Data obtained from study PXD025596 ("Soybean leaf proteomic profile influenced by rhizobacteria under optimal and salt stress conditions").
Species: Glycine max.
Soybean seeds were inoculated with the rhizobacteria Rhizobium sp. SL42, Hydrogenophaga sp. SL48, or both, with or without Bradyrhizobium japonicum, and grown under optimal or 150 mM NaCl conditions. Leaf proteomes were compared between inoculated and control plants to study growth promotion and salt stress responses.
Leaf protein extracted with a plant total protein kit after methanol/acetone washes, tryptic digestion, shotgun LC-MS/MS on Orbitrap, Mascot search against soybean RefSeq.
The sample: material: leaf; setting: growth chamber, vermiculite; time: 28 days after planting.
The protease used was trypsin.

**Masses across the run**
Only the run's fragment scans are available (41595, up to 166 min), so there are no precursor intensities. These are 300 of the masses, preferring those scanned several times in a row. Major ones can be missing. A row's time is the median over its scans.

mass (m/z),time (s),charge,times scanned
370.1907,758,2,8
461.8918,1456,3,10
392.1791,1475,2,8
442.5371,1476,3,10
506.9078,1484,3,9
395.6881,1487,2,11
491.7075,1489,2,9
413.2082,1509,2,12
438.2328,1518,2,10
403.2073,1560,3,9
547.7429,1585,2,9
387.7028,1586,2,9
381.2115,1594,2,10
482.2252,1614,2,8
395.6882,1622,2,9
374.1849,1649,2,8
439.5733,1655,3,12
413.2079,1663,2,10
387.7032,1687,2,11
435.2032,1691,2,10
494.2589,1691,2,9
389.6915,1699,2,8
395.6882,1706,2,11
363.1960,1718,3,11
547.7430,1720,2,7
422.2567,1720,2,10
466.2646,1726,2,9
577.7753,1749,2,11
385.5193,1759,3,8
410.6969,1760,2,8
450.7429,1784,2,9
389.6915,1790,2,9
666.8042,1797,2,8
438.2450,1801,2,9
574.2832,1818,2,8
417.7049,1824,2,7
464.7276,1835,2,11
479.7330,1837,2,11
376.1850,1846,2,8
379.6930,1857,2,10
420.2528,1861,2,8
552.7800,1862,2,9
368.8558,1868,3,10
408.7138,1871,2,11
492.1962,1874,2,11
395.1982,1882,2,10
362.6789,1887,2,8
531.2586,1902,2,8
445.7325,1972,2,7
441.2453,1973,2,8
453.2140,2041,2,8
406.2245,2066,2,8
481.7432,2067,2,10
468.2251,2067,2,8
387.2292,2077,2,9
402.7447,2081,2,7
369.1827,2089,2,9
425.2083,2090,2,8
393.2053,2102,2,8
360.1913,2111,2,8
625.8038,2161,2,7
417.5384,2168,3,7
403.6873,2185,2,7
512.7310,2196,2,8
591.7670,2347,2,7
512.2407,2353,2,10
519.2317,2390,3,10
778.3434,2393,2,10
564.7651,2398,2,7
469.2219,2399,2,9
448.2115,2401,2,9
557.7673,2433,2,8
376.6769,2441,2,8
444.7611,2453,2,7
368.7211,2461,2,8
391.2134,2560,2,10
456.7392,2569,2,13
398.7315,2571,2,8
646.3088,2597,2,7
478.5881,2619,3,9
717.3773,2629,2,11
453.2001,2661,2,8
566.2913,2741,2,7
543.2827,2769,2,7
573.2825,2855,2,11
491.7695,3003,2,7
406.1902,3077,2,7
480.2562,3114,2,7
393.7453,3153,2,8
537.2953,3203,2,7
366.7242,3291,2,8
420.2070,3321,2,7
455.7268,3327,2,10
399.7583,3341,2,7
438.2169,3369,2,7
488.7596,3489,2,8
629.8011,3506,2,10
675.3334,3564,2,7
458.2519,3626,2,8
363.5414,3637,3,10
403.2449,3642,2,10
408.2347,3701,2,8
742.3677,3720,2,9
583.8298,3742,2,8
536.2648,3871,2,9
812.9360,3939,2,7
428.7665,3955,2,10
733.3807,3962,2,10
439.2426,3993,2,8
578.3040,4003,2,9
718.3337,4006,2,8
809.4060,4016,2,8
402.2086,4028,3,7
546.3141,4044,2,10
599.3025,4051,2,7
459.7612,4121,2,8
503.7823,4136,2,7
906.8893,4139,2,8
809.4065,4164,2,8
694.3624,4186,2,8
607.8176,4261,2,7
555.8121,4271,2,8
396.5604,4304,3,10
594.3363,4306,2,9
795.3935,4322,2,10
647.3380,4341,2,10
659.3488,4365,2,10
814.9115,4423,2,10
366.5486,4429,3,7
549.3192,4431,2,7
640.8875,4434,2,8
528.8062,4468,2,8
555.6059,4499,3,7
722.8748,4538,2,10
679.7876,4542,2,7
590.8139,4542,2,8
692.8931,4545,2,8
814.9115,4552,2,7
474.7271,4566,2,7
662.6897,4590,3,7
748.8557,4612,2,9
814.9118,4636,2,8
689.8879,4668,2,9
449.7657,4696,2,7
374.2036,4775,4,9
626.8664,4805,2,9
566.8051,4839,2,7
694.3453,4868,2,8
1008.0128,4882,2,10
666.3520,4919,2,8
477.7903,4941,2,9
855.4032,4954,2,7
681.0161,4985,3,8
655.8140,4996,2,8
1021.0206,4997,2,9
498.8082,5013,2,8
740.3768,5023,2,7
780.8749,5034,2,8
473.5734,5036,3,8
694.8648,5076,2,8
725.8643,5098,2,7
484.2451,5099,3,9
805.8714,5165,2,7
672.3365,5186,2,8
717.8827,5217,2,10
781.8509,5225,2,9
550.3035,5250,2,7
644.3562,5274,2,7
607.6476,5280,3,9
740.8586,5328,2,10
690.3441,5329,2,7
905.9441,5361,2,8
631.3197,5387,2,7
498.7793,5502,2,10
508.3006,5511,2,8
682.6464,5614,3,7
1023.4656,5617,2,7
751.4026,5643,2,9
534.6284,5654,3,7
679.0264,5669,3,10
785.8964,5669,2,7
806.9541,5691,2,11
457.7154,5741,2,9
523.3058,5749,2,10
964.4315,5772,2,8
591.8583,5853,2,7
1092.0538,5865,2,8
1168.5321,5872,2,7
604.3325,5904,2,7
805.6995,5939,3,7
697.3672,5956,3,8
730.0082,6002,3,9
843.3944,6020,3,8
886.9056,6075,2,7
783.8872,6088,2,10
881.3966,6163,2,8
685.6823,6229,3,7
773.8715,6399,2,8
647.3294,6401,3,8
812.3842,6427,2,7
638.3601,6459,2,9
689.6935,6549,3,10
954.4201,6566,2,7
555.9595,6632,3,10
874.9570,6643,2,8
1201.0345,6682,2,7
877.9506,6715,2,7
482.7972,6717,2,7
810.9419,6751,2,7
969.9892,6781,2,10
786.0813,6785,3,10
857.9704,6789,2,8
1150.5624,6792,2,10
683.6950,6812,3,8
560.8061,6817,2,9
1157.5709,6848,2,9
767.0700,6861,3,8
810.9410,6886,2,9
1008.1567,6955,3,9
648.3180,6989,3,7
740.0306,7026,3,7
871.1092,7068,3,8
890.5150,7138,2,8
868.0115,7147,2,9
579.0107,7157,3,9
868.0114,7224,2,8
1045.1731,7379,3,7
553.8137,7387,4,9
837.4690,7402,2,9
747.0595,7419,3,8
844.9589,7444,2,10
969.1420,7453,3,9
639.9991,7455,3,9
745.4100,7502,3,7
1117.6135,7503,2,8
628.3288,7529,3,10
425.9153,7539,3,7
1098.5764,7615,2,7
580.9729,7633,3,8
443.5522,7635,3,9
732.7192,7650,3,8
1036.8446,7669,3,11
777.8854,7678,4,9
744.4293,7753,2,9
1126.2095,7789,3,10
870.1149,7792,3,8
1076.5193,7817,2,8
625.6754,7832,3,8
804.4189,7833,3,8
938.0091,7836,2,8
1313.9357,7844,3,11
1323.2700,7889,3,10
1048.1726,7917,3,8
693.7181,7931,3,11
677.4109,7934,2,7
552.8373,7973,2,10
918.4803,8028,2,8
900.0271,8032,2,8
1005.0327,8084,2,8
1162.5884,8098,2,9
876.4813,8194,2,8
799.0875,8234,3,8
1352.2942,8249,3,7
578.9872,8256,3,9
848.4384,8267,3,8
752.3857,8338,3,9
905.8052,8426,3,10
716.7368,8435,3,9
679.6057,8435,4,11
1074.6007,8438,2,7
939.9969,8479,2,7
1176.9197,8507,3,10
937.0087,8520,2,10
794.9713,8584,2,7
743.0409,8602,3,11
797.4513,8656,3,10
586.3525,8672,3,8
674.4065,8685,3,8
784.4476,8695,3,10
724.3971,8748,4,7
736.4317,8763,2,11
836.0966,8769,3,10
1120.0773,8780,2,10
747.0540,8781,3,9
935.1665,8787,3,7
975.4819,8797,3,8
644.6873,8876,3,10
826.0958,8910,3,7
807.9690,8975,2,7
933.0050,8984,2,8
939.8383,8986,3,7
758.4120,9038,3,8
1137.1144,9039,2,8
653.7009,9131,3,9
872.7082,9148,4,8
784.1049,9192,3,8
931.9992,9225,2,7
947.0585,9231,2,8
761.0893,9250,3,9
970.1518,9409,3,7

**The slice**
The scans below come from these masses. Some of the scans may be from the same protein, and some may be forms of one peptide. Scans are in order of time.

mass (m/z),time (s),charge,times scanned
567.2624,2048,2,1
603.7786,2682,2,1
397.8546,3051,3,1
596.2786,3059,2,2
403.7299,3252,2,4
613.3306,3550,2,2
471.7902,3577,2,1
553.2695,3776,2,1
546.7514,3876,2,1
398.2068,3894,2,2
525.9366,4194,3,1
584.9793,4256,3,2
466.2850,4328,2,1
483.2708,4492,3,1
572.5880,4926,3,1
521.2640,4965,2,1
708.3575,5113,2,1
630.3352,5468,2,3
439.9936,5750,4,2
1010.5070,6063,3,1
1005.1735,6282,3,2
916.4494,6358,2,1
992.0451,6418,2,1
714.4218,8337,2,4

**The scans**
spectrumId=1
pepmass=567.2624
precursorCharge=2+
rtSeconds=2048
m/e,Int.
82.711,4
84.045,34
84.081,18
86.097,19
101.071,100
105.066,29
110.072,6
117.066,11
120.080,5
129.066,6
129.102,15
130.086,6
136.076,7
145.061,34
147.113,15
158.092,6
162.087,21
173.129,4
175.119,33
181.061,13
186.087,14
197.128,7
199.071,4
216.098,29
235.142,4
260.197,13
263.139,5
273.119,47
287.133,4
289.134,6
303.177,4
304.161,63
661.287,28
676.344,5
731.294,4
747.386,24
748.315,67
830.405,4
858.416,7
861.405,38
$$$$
Ion assignments:
- imm. E-18, 84.05
- imm. L/I, 86.10
- imm. Q, 101.07
- a2, 117.07
- b2, 145.06
- y1-17, 158.09
- y1, 175.12
- internal-GQ, 186.09
- b3, 273.12
- y2-17, 287.13
- y2, 304.16
- y6, 661.29
- y7-17, 731.29
- y7, 748.32
- y8, 861.41
Sequence: SGQLSGNADER
Assignment confidence: 99%

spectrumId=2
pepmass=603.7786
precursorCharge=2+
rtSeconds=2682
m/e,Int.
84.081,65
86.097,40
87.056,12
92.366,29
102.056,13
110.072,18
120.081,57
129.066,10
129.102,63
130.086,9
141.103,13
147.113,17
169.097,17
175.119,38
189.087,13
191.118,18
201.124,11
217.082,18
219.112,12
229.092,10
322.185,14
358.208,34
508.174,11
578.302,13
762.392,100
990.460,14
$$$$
Ion assignments:
- imm. N, 87.06
- imm. E, 102.06
- imm. F, 120.08
- y1, 175.12
- a2, 189.09
- b2, 217.08
- y2, 322.19
- y4, 578.30
- y6, 762.39
- y8, 990.46
Sequence: SENNPSQQFR
Assignment confidence: 99%

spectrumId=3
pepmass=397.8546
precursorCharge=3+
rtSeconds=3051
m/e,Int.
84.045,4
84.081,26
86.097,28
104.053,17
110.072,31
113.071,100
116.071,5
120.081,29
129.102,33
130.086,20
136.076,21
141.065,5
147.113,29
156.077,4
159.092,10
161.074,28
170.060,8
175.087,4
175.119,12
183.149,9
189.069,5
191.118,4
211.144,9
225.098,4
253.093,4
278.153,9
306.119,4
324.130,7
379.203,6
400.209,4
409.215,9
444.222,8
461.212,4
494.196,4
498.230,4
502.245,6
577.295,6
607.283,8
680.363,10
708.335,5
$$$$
Ion assignments:
- imm. K-17, 84.08
- imm. L/I, 86.10
- imm. M, 104.05
- imm. H, 110.07
- y1-18, 129.10
- y1-17, 130.09
- y1, 147.11
- a2, 161.07
- b2, 189.07
- y2, 278.15
- internal-ADH, 324.13
- y3, 379.20
- y7-18^2+, 400.21
- y7^2+, 409.22
- y9^2+, 502.25
- y6, 680.36
Sequence: GMADHSTITMK
Assignment confidence: 99%

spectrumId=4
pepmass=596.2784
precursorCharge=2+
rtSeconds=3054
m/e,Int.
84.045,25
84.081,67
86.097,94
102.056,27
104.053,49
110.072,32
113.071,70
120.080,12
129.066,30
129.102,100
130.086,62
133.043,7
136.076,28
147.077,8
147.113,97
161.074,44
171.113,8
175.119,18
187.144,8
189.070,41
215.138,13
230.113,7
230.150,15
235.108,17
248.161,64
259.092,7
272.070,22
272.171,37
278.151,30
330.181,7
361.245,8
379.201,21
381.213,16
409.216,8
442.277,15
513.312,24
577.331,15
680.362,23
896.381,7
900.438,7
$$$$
The same neutral mass as scan 3, in a different charge state and at about the same time. The peaks in common include that scan's b2, y1, y2, y3, y6 and y7^2+.
Ion assignments:
- imm. K-17, 84.08
- imm. L/I, 86.10
- imm. M, 104.05
- imm. H, 110.07
- y1-18, 129.10
- y1-17, 130.09
- y1, 147.11
- a2, 161.07
- internal-TI-28, 187.14
- b2, 189.07
- internal-TI, 215.14
- y2, 278.15
- y3, 379.20
- y7^2+, 409.22
- y6, 680.36
Sequence: GMADHSTITMK
Assignment confidence: 99%

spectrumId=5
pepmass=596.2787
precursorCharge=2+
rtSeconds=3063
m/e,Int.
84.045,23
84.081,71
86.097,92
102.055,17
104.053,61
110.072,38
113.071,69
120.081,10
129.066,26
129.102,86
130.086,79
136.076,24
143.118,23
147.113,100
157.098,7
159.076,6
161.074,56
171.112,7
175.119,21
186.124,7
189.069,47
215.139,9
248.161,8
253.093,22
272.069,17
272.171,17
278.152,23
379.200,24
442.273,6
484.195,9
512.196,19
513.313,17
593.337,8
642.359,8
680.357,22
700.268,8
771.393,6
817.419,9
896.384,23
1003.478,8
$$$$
The same precursor as scan 4 and at about the same time. The peaks in common include scan 4's b2, y1, y2, y3 and y6.
Ion assignments:
- imm. K-17, 84.08
- imm. L/I, 86.10
- imm. M, 104.05
- imm. H, 110.07
- y1-18, 129.10
- y1-17, 130.09
- y1, 147.11
- a2, 161.07
- b2, 189.07
- internal-TI, 215.14
- internal-DH, 253.09
- y2, 278.15
- y3, 379.20
- a5, 484.20
- b5, 512.20
- y5, 593.34
- y6, 680.36
- b7, 700.27
- y7, 817.42
- b9-18, 896.38
- y9, 1003.48
Sequence: GMADHSTITMK
Assignment confidence: 99%

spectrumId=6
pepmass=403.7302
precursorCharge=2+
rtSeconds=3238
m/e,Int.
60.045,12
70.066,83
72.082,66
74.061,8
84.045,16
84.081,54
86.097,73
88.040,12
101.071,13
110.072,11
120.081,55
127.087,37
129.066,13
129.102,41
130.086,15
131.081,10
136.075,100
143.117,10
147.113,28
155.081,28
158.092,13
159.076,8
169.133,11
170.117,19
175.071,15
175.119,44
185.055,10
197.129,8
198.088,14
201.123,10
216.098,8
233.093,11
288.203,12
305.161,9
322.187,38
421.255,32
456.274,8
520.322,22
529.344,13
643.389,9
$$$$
Ion assignments:
- imm. S, 60.05
- imm. V, 72.08
- a2, 101.07
- imm. F, 120.08
- b2, 129.07
- y1-17, 158.09
- y1, 175.12
- b3-18, 198.09
- b3, 216.10
- y2-17, 305.16
- y2, 322.19
- y3, 421.26
- y4, 520.32
Sequence: AGSAVVFR
Assignment confidence: 99%

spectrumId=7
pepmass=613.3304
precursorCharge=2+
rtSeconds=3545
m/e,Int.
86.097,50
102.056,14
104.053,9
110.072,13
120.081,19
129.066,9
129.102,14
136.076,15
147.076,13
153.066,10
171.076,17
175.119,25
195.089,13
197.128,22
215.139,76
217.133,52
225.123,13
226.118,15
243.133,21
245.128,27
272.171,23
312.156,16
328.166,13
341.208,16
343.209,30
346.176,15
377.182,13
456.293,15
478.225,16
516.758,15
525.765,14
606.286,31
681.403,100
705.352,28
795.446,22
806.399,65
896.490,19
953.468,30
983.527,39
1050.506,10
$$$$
Ion assignments:
- imm. L/I, 86.10
- a1, 102.06
- y1, 175.12
- a2, 215.14
- b2-18, 225.12
- internal-PQ, 226.12
- b2, 243.13
- y2, 272.17
- b3-18, 312.16
- y6^2+, 341.21
- y3, 343.21
- y4, 456.29
- y6, 681.40
- y7, 795.45
- y8, 896.49
- y9, 983.53
Sequence: ELSTNPQLAPR
Assignment confidence: 99%
Likely also present: SSPFTVQSSER (2+, m/z 612.80): y4 478.23, y5 606.29, y6 705.35, y7 806.40, y8 953.47

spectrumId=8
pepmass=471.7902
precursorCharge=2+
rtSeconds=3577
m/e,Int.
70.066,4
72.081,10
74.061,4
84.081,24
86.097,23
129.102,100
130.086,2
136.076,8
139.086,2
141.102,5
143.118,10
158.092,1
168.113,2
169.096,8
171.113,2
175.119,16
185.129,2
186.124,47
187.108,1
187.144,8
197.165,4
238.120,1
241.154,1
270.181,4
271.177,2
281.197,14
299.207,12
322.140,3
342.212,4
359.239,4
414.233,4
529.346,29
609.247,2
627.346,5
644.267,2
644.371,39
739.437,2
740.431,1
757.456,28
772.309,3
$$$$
Ion assignments:
- imm. K-17, 84.08
- imm. L/I, 86.10
- y1-17, 158.09
- b2-18, 168.11
- b2-17, 169.10
- y1, 175.12
- b2, 186.12
- b3-18, 281.20
- b3, 299.21
- y5-17, 627.35
- y5, 644.37
- y6-17, 740.43
- y6, 757.46
Sequence: GKILNIER
Assignment confidence: 50%

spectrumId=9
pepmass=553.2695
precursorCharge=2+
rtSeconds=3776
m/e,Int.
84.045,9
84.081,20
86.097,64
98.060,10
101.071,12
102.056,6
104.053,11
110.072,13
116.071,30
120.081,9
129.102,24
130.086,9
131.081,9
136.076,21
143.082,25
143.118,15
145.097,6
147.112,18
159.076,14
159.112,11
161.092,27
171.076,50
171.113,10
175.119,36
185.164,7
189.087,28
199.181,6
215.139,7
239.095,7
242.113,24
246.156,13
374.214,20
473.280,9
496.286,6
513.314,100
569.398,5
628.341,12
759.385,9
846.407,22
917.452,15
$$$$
Ion assignments:
- imm. Q-17, 84.05
- imm. L/I, 86.10
- imm. Q, 101.07
- imm. M, 104.05
- internal-AS-28, 131.08
- internal-AS, 159.08
- a2, 161.09
- b2-18, 171.08
- y1, 175.12
- b2, 189.09
- b3-18, 242.11
- y4-17, 496.29
- y4, 513.31
- y5, 628.34
- y6, 759.39
- y7, 846.41
- y8, 917.45
Sequence: STASMDPLQR
Assignment confidence: 99%

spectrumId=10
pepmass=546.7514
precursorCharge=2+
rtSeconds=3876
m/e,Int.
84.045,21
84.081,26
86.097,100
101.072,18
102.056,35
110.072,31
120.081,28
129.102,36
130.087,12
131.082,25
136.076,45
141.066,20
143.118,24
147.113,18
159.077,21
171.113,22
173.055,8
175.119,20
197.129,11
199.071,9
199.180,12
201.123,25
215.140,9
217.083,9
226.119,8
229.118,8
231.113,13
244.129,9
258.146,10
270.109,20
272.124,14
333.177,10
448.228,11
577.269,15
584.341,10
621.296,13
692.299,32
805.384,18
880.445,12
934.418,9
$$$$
Ion assignments:
- imm. E-18, 84.05
- imm. L/I, 86.10
- imm. E, 102.06
- a2, 131.08
- b2-18, 141.07
- b2, 159.08
- y1, 175.12
- b3-18, 270.11
- y3, 448.23
- y4, 577.27
- y5, 692.30
- y6, 805.38
- y7, 934.42
Sequence: ASEIDEWSR
Assignment confidence: 99%

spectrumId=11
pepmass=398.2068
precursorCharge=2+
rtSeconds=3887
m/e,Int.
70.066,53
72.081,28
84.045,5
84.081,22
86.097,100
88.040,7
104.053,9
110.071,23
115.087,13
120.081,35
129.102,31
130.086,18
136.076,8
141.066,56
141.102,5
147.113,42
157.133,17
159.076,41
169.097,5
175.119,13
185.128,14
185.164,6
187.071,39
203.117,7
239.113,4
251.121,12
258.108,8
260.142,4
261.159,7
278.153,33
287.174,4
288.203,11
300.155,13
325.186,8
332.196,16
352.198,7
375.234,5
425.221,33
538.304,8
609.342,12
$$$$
Ion assignments:
- imm. K-17, 84.08
- imm. L/I, 86.10
- imm. D, 88.04
- imm. M, 104.05
- imm. F, 120.08
- y1-18, 129.10
- y1-17, 130.09
- y1, 147.11
- internal-AI-28, 157.13
- a2, 159.08
- internal-AI, 185.13
- b2, 187.07
- b3, 258.11
- y2-18, 260.14
- internal-IF, 261.16
- y2, 278.15
- internal-DAI, 300.16
- internal-AIF, 332.20
- y3, 425.22
- y4, 538.30
- y5, 609.34
Sequence: ADAIFMK
Assignment confidence: 99%

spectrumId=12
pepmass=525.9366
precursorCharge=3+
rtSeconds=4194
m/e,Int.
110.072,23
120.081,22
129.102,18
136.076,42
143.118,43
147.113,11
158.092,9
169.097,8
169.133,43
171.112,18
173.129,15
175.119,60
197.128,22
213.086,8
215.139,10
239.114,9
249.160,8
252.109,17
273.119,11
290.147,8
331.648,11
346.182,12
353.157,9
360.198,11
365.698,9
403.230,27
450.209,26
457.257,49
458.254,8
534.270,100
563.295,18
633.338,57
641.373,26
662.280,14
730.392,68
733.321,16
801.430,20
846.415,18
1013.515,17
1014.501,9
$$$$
Ion assignments:
- imm. H, 110.07
- y1-17, 158.09
- internal-AP, 169.10
- internal-PV-28, 169.13
- y1, 175.12
- internal-PV, 197.13
- internal-PD, 213.09
- internal-TH, 239.11
- internal-HN, 252.11
- y2-17, 273.12
- y2, 290.15
- internal-THN, 353.16
- y6^2+, 365.70
- y3, 403.23
- internal-PTHN, 450.21
- y4, 534.27
- b5, 563.30
- y5, 633.34
- y6, 730.39
- y7, 801.43
- b8, 846.42
- y9, 1013.52
Sequence: LPTHNPDAPVMLDR
Assignment confidence: 99%

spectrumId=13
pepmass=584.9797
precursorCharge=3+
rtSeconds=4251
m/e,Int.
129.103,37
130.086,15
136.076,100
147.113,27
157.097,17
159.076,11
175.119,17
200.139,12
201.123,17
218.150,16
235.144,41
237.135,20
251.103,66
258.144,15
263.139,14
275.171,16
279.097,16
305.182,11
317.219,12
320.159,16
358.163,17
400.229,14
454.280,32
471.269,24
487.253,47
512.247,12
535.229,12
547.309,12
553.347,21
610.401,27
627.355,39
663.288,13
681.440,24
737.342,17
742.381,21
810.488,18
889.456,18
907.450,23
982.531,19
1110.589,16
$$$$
Ion assignments:
- a2, 129.10
- y1-17, 130.09
- y1, 147.11
- b2, 157.10
- y2-18, 200.14
- y2-17, 201.12
- y2, 218.15
- b3, 258.14
- y3, 317.22
- y4, 454.28
- b6-18, 512.25
- y5, 553.35
- y9, 982.53
- y10, 1110.59
Sequence: VGTGTNIQDNSLVHVAK
Assignment confidence: 90%

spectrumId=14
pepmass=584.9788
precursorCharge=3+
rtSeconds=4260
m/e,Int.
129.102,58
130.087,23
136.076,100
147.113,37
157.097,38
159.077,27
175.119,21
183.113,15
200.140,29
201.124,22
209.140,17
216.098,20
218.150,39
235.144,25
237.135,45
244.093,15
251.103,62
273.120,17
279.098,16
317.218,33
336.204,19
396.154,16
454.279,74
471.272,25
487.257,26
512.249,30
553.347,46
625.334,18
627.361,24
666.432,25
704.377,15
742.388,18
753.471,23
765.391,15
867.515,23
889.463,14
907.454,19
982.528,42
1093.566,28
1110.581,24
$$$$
Same precursor as scan 13 and at about the same time. The peaks in common include scan 13's b2, y1, y2, y3, y4, y5, y9 and y10.
Ion assignments:
- a2, 129.10
- y1-17, 130.09
- y1, 147.11
- b2, 157.10
- internal-GT, 159.08
- y2-18, 200.14
- y2-17, 201.12
- internal-VH-28, 209.14
- internal-TN, 216.10
- y2, 218.15
- internal-VH, 237.14
- internal-QD, 244.09
- internal-GTN, 273.12
- y3, 317.22
- internal-VHV, 336.20
- y4, 454.28
- b6-18, 512.25
- y5, 553.35
- b7-18, 625.33
- y6, 666.43
- y7, 753.47
- y8, 867.52
- y9, 982.53
- y10-17, 1093.57
- y10, 1110.58
Sequence: VGTGTNIQDNSLVHVAK
Assignment confidence: 90%

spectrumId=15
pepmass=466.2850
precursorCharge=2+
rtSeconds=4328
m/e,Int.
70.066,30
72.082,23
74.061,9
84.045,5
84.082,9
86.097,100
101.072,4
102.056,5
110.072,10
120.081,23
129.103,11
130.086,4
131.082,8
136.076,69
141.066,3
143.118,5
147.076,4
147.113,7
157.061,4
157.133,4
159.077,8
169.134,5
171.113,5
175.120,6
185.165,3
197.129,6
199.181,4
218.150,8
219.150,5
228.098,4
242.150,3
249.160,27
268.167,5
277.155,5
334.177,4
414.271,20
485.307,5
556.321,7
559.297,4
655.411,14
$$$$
Ion assignments:
- imm. P, 70.07
- imm. V, 72.08
- imm. K-17, 84.08
- imm. L/I, 86.10
- y1-18, 129.10
- y1-17, 130.09
- imm. Y, 136.08
- internal-GL-28, 143.12
- y1, 147.11
- internal-PV-28, 169.13
- internal-GL, 171.11
- internal-PV, 197.13
- y2, 218.15
- internal-GLA, 242.15
- a2, 249.16
- internal-APV, 268.17
- b2, 277.16
- b3, 334.18
- y4, 414.27
- y5, 485.31
- y7, 655.41
Sequence: LYGLAPVAK
Assignment confidence: 99%

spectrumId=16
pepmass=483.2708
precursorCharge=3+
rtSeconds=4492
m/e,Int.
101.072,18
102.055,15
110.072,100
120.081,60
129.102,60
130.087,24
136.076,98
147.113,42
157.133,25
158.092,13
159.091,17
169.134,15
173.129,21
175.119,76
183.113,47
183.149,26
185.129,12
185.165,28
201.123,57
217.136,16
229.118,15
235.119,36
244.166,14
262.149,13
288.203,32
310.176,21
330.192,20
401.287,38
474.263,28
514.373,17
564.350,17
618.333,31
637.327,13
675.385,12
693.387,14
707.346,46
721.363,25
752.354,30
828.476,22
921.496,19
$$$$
Ion assignments:
- imm. Q, 101.07
- imm. H, 110.07
- y1-17, 158.09
- y1, 175.12
- b2, 235.12
- y2, 288.20
- b3-18, 330.19
- y3, 401.29
- y4, 514.37
Sequence: HPLDQQNTLLLR
Assignment confidence: 90%

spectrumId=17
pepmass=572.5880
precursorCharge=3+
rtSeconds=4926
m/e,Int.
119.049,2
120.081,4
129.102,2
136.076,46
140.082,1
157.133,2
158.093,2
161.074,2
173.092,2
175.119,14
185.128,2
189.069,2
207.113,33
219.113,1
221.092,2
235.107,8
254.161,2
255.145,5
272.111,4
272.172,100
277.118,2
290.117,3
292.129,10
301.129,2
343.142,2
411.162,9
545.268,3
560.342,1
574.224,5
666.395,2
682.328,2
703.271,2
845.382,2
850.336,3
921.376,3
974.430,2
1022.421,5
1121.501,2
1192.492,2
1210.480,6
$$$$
Ion assignments:
- imm. F, 120.08
- imm. Y, 136.08
- y1-17, 158.09
- internal-GM-28, 161.07
- internal-TA, 173.09
- y1, 175.12
- internal-GM, 189.07
- a2, 207.11
- internal-AF, 219.11
- internal-YG, 221.09
- b2, 235.11
- y2-18, 254.16
- y2-17, 255.15
- y2, 272.17
- internal-FE, 277.12
- internal-GMT, 290.12
- b3, 292.13
- internal-YH, 301.13
- internal-HGTD, 411.16
- y5, 545.27
- y6, 682.33
- y7, 845.38
- y8, 974.43
- y9, 1121.50
Sequence: AYGMTAFEYHGTDPR
Assignment confidence: 99%

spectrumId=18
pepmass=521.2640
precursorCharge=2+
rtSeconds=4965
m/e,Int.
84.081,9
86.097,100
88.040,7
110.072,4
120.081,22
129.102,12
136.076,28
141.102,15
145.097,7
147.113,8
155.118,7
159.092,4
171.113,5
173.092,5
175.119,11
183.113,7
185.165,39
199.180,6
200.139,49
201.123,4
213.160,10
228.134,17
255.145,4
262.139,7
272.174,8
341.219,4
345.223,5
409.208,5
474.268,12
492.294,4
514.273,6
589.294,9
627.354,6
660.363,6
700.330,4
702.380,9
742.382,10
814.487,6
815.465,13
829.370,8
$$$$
Ion assignments:
- imm. K-17, 84.08
- imm. L/I, 86.10
- imm. D, 88.04
- imm. F, 120.08
- y1-18, 129.10
- y1, 147.11
- a2, 185.17
- b2, 213.16
- y2, 262.14
- y3, 409.21
- y6, 700.33
- y7, 829.37
Sequence: LVEGSFFDK
Assignment confidence: 99%

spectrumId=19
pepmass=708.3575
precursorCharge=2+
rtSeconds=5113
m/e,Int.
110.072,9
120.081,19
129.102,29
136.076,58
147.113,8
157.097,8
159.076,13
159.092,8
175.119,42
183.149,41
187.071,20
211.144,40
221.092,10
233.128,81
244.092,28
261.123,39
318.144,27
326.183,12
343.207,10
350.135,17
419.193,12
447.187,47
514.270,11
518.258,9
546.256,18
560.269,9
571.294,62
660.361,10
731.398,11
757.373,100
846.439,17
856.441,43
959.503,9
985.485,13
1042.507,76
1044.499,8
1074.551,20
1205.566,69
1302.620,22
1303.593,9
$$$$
Ion assignments:
- imm. Y, 136.08
- internal-GE-28, 159.08
- imm. W, 159.09
- y1, 175.12
- a2, 183.15
- internal-GE, 187.07
- b2, 211.14
- internal-YG, 221.09
- internal-PY-28, 233.13
- internal-PY, 261.12
- internal-PYG, 318.14
- y3-17, 326.18
- y3, 343.21
- internal-YGE, 350.14
- internal-PYGE, 447.19
- y5, 514.27
- internal-PYGEV, 546.26
- b5, 560.27
- y6, 571.29
- y7, 757.37
- y8, 856.44
- y9, 985.49
- y10, 1042.51
- y11, 1205.57
- y12, 1302.62
Sequence: IPYGEVWGGNPAR
Assignment confidence: 99%

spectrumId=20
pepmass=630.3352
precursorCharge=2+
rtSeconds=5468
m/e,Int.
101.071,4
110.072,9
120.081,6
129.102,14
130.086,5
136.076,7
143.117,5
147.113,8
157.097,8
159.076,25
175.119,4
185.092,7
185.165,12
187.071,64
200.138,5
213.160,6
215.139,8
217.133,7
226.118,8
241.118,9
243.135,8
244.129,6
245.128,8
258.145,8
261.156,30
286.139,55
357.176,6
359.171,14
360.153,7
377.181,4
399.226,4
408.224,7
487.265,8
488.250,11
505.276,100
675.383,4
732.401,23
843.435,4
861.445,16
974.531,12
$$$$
Ion assignments:
- imm. F, 120.08
- y1-18, 129.10
- y1-17, 130.09
- y1, 147.11
- a2, 159.08
- internal-VL-28, 185.17
- b2, 187.07
- internal-VL, 213.16
- internal-LE-28, 215.14
- internal-PF-28, 217.13
- internal-LE, 243.14
- y2-17, 244.13
- internal-PF, 245.13
- a3, 258.15
- y2, 261.16
- b3, 286.14
- internal-LEGG, 357.18
- internal-PFN, 359.17
- b4, 399.23
- y3, 408.22
- y4-18, 487.27
- y4-17, 488.25
- y4, 505.28
- y6, 675.38
- y7, 732.40
- y8-18, 843.44
- y8, 861.45
- y9, 974.53
Sequence: DAVLEGGIPFNK
Assignment confidence: 99%

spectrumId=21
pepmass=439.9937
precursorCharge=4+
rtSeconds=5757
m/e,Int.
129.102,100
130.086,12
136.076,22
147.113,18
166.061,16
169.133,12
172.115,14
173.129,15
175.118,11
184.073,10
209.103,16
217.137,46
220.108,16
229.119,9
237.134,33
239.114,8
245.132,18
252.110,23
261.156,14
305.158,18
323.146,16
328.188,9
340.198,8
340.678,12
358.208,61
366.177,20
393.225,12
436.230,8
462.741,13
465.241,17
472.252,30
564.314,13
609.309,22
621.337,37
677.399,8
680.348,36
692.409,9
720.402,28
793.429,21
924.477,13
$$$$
Ion assignments:
- a2, 129.10
- y1-17, 130.09
- y1, 147.11
- internal-AH, 209.10
- internal-IM-28, 217.14
- internal-ID, 229.12
- internal-VH, 237.13
- internal-IM, 245.13
- internal-HN, 252.11
- y3, 261.16
- y6^2+, 305.16
- internal-AHN, 323.15
- internal-IDV, 328.19
- y4-18, 340.20
- y7^2+, 340.68
- y4, 358.21
- internal-HID, 366.18
- b4, 393.23
- internal-LAHN, 436.23
- y9^2+, 462.74
- y5, 472.25
- y6, 609.31
- b6, 621.34
- y7, 680.35
- a7, 692.41
- b7, 720.40
- y8, 793.43
- y9, 924.48
Sequence: GVVHIDVIMLAHNPGGK
Assignment confidence: 99%

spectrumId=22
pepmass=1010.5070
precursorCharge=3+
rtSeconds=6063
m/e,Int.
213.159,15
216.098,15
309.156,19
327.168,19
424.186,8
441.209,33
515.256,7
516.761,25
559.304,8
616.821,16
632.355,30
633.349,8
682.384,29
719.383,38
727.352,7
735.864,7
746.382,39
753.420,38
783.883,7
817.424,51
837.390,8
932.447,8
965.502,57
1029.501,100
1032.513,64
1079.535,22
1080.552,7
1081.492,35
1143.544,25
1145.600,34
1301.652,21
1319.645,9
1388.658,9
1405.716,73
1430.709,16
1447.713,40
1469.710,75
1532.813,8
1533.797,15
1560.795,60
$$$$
Ion assignments:
- internal-SQ, 216.10
- internal-PTQ-18, 309.16
- internal-PTQ, 327.17
- internal-PTQN, 441.21
- y9^2+, 515.26
- b11^2+, 516.76
- b13^2+, 616.82
- b7, 632.36
- y6-64, 682.38
- b8, 719.38
- y6, 746.38
- y7-64, 753.42
- y7, 817.42
- y8, 932.45
- y9-64, 965.50
- y9, 1029.50
- b11, 1032.51
- y10, 1143.54
- b12, 1145.60
- b14-18, 1301.65
- b14, 1319.65
- b15-17, 1430.71
- b15, 1447.71
- y13, 1469.71
- a16, 1532.81
- b16, 1560.80
Sequence: AGPGVHLSPTDISSQLPTQNPDAPVM(+15.99)LDR
Assignment confidence: 90%

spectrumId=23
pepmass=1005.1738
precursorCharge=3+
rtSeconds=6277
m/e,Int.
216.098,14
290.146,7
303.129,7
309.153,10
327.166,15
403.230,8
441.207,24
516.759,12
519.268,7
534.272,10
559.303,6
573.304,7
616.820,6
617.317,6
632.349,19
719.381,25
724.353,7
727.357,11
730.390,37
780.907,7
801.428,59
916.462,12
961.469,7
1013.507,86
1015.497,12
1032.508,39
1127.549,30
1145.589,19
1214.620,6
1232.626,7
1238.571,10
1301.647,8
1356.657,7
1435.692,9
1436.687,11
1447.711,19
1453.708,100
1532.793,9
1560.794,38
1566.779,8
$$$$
Relative to scan 22, this peptide measures about 16.00 Da lighter. Shared peaks include that scan's b7, b8, b11, b11^2+, b12, b13^2+, b15 and b16. Moved by the same mass: scan 22's y6 to 730.39, y7 to 801.43, y8 to 916.46, y9 to 1013.51, y10 to 1127.55.
Ion assignments:
- internal-SQ, 216.10
- y2, 290.15
- internal-SSQ, 303.13
- internal-PTQ-18, 309.15
- internal-PTQ, 327.17
- y3, 403.23
- internal-PTQN, 441.21
- b11^2+, 516.76
- b6, 519.27
- y4, 534.27
- b12^2+, 573.30
- b13^2+, 616.82
- b13^2+ isotope, 617.32
- b7, 632.35
- b8, 719.38
- y13^2+, 727.36
- y6, 730.39
- b16^2+, 780.91
- y7, 801.43
- y8, 916.46
- y9, 1013.51
- b11, 1032.51
- y10, 1127.55
- b12, 1145.59
- b13-18, 1214.62
- b13, 1232.63
- y11-17, 1238.57
- b14-18, 1301.65
- y12, 1356.66
- y13-18, 1435.69
- y13-17, 1436.69
- b15, 1447.71
- y13, 1453.71
- b16, 1560.79
- y14, 1566.78
Sequence: AGPGVHLSPTDISSQLPTQNPDAPVMLDR
Assignment confidence: 99%

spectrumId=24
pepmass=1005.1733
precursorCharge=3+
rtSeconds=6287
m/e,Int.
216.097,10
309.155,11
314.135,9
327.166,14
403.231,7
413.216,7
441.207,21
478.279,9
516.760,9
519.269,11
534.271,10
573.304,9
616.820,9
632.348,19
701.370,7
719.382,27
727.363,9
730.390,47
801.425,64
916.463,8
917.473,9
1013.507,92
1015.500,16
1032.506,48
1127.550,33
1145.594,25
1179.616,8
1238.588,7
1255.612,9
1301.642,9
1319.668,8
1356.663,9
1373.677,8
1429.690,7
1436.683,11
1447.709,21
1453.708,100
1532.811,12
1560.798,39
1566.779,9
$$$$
Same precursor as scan 23 and at about the same time. Recurring here: scan 23's y7, y8, y9, y10, y12, y13, y13^2+ and y14.
Ion assignments:
- internal-SQ, 216.10
- internal-PTQ-18, 309.16
- internal-PTD, 314.14
- internal-PTQ, 327.17
- y3, 403.23
- internal-PTQN, 441.21
- b11^2+, 516.76
- b6, 519.27
- y4, 534.27
- b12^2+, 573.30
- b13^2+, 616.82
- b7, 632.35
- b8-18, 701.37
- b8, 719.38
- y13^2+, 727.36
- y6, 730.39
- y7, 801.43
- y8, 916.46
- b10, 917.47
- y9, 1013.51
- b11, 1032.51
- y10, 1127.55
- b12, 1145.59
- y11-17, 1238.59
- y11, 1255.61
- b14-18, 1301.64
- b14, 1319.67
- y12, 1356.66
- b15-18, 1429.69
- y13-17, 1436.68
- b15, 1447.71
- y13, 1453.71
- a16, 1532.81
- b16, 1560.80
- y14, 1566.78
Sequence: AGPGVHLSPTDISSQLPTQNPDAPVMLDR
Assignment confidence: 99%

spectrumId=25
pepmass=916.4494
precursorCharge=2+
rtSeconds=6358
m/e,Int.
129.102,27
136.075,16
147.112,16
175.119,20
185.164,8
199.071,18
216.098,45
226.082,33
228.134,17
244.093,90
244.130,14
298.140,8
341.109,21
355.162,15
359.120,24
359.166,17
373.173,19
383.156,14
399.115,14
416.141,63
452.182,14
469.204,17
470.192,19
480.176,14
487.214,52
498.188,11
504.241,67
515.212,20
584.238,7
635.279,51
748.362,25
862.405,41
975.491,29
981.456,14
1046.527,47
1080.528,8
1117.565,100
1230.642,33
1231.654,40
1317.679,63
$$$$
Ion assignments:
- y1-18, 129.10
- y1, 147.11
- a2, 216.10
- b2-18, 226.08
- internal-LN, 228.13
- b2, 244.09
- y2-18, 244.13
- b3-18, 341.11
- b3, 359.12
- y3-17, 373.17
- b4-17, 399.12
- b4, 416.14
- y4-17, 487.21
- b5-17, 498.19
- y4, 504.24
- b5, 515.21
- b6-18, 584.24
- y5, 635.28
- y6, 748.36
- y7, 862.41
- y8, 975.49
- y9, 1046.53
- y10, 1117.57
- y11, 1230.64
- y11 isotope, 1231.65
- y12, 1317.68
Sequence: NEDGVSIAALNLMNQDK
Assignment confidence: 99%

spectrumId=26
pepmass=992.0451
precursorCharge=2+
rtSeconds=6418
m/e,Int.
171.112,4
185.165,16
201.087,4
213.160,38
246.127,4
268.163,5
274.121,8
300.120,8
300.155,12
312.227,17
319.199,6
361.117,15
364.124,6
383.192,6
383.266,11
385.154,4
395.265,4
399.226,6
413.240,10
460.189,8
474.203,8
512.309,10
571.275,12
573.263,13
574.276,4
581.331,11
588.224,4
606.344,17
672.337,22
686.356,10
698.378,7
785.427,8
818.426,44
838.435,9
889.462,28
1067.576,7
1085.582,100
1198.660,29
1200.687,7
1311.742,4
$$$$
Ion assignments:
- internal-VA, 171.11
- a2, 185.17
- internal-AE, 201.09
- b2, 213.16
- internal-C(+57.02)I-28, 246.13
- internal-PVA, 268.16
- internal-C(+57.02)I, 274.12
- internal-PDS, 300.12
- internal-VAE, 300.16
- b3, 312.23
- y3, 319.20
- internal-AEC(+57.02), 361.12
- internal-VAPD, 383.19
- b4, 383.27
- internal-IVAE, 413.24
- internal-VAEC(+57.02), 460.19
- internal-AEC(+57.02)I, 474.20
- b5, 512.31
- internal-PDSSLA, 571.28
- y6, 606.34
- b6, 672.34
- b7, 785.43
- y8, 818.43
- y9, 889.46
- y11-18, 1067.58
- y11, 1085.58
- y12, 1198.66
- y13, 1311.74
Sequence: VIVAEC(+57.02)ILPVAPDSSLATK
Assignment confidence: 99%

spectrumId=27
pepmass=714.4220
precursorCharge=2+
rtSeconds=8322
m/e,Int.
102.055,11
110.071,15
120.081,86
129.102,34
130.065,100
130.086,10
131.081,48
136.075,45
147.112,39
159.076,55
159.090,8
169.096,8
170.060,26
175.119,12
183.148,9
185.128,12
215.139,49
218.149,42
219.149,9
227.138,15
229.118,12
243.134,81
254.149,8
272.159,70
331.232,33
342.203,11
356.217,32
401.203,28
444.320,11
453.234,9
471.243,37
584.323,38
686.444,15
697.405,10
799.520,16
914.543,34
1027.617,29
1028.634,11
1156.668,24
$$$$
Ion assignments:
- imm. E, 102.06
- y1-18, 129.10
- y1-17, 130.09
- a2, 131.08
- y1, 147.11
- b2, 159.08
- y2, 218.15
- b3-18, 254.15
- b3, 272.16
- y3, 331.23
- internal-LDL, 342.20
- internal-LEL, 356.22
- b4, 401.20
- y4, 444.32
- internal-LELD, 471.24
- y6, 686.44
- y7, 799.52
- y8, 914.54
- y10, 1156.67
Sequence: SALELDLLEIIAK
Assignment confidence: 99%

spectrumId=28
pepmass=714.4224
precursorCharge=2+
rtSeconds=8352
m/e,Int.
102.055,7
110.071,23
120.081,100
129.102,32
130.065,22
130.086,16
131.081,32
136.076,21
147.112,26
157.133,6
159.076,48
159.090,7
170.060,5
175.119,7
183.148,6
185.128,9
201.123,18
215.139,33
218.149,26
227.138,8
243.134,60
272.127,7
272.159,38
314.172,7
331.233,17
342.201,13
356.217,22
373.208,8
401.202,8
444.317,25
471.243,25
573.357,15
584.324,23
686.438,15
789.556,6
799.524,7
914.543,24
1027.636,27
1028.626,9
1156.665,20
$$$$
The same precursor as scan 27 and at about the same time. Shared peaks include that scan's b4, y1, y2, y3, y4, y6, y7 and y8.
Ion assignments:
- imm. E, 102.06
- y1-18, 129.10
- y1-17, 130.09
- a2, 131.08
- y1, 147.11
- internal-AL-28, 157.13
- b2, 159.08
- internal-AL, 185.13
- y2-17, 201.12
- internal-LE-28, 215.14
- y2, 218.15
- internal-LE, 243.13
- b3, 272.16
- internal-ALE, 314.17
- y3, 331.23
- internal-LDL, 342.20
- internal-LEL, 356.22
- a4, 373.21
- b4, 401.20
- y4, 444.32
- internal-LELD, 471.24
- y5, 573.36
- y6, 686.44
- y7, 799.52
- y8, 914.54
- y9, 1027.64
Sequence: SALELDLLEIIAK
Assignment confidence: 99%

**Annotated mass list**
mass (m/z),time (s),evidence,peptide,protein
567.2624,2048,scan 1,SGQLSGNADER,MI domain-containing protein (I1JGR4)
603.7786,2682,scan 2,SENNPSQQFR,MI domain-containing protein (I1JGR4)
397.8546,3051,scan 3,GMADHSTITMK,IMT1
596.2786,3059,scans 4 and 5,GMADHSTITMK,IMT1
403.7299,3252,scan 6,AGSAVVFR,Peptidase M48 domain-containing protein (A0A0R0FUN2)
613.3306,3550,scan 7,ELSTNPQLAPR,MI domain-containing protein (I1JGR4)
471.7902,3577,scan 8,GKILNIER (only a guess),"DNA gyrase subunit B (I1JN48), if the peptide is right"
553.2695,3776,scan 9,STASMDPLQR,Ubiquitin carboxyl-terminal hydrolase (A0A0R0K2F0)
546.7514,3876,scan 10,ASEIDEWSR,Peptidase M48 domain-containing protein (A0A0R0FUN2)
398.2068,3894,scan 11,ADAIFMK,IMT1
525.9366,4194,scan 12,LPTHNPDAPVMLDR,a variant or close relative of IMT1
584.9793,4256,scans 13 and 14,VGTGTNIQDNSLVHVAK,-
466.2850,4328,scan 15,LYGLAPVAK,IMT1
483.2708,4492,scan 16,HPLDQQNTLLLR,Peptidase M48 domain-containing protein (A0A0R0FUN2)
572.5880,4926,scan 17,AYGMTAFEYHGTDPR,IMT1
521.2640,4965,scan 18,LVEGSFFDK,Ubiquitin carboxyl-terminal hydrolase (A0A0R0K2F0)
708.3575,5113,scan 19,IPYGEVWGGNPAR,Uncharacterized protein (I1J8S7)
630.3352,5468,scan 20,DAVLEGGIPFNK,IMT1
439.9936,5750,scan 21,GVVHIDVIMLAHNPGGK,IMT1
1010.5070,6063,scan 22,AGPGVHLSPTDISSQLPTQNPDAPVM(+15.99)LDR,IMT1
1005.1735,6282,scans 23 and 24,AGPGVHLSPTDISSQLPTQNPDAPVMLDR,IMT1
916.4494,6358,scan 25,NEDGVSIAALNLMNQDK,IMT1
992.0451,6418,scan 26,VIVAEC(+57.02)ILPVAPDSSLATK,IMT1
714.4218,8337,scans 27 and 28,SALELDLLEIIAK,IMT1

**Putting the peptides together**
- Scans 1, 2 and 7: 3 peptides of MI domain-containing protein (LOC100789296, I1JGR4). These scans cover residues 113-122, 135-145 and 409-419 of its 784 residues.
- Scans 3, 4, 5, 11, 12, 15, 17, 20, 21, 22, 23, 24, 25, 26, 27 and 28: 11 peptides of caffeate O-methyltransferase (IMT1, A0A0R4J3I5) or of its close relatives.
- Scans 6, 10 and 16: 3 peptides of Peptidase M48 domain-containing protein (LOC100776801, A0A0R0FUN2). These scans cover residues 52-59, 68-79 and 305-313 of its 329 residues.
- Scans 9 and 18: 2 peptides of Ubiquitin carboxyl-terminal hydrolase (LOC100527718, A0A0R0K2F0). These scans cover residues 117-125 and 129-138 of its 316 residues.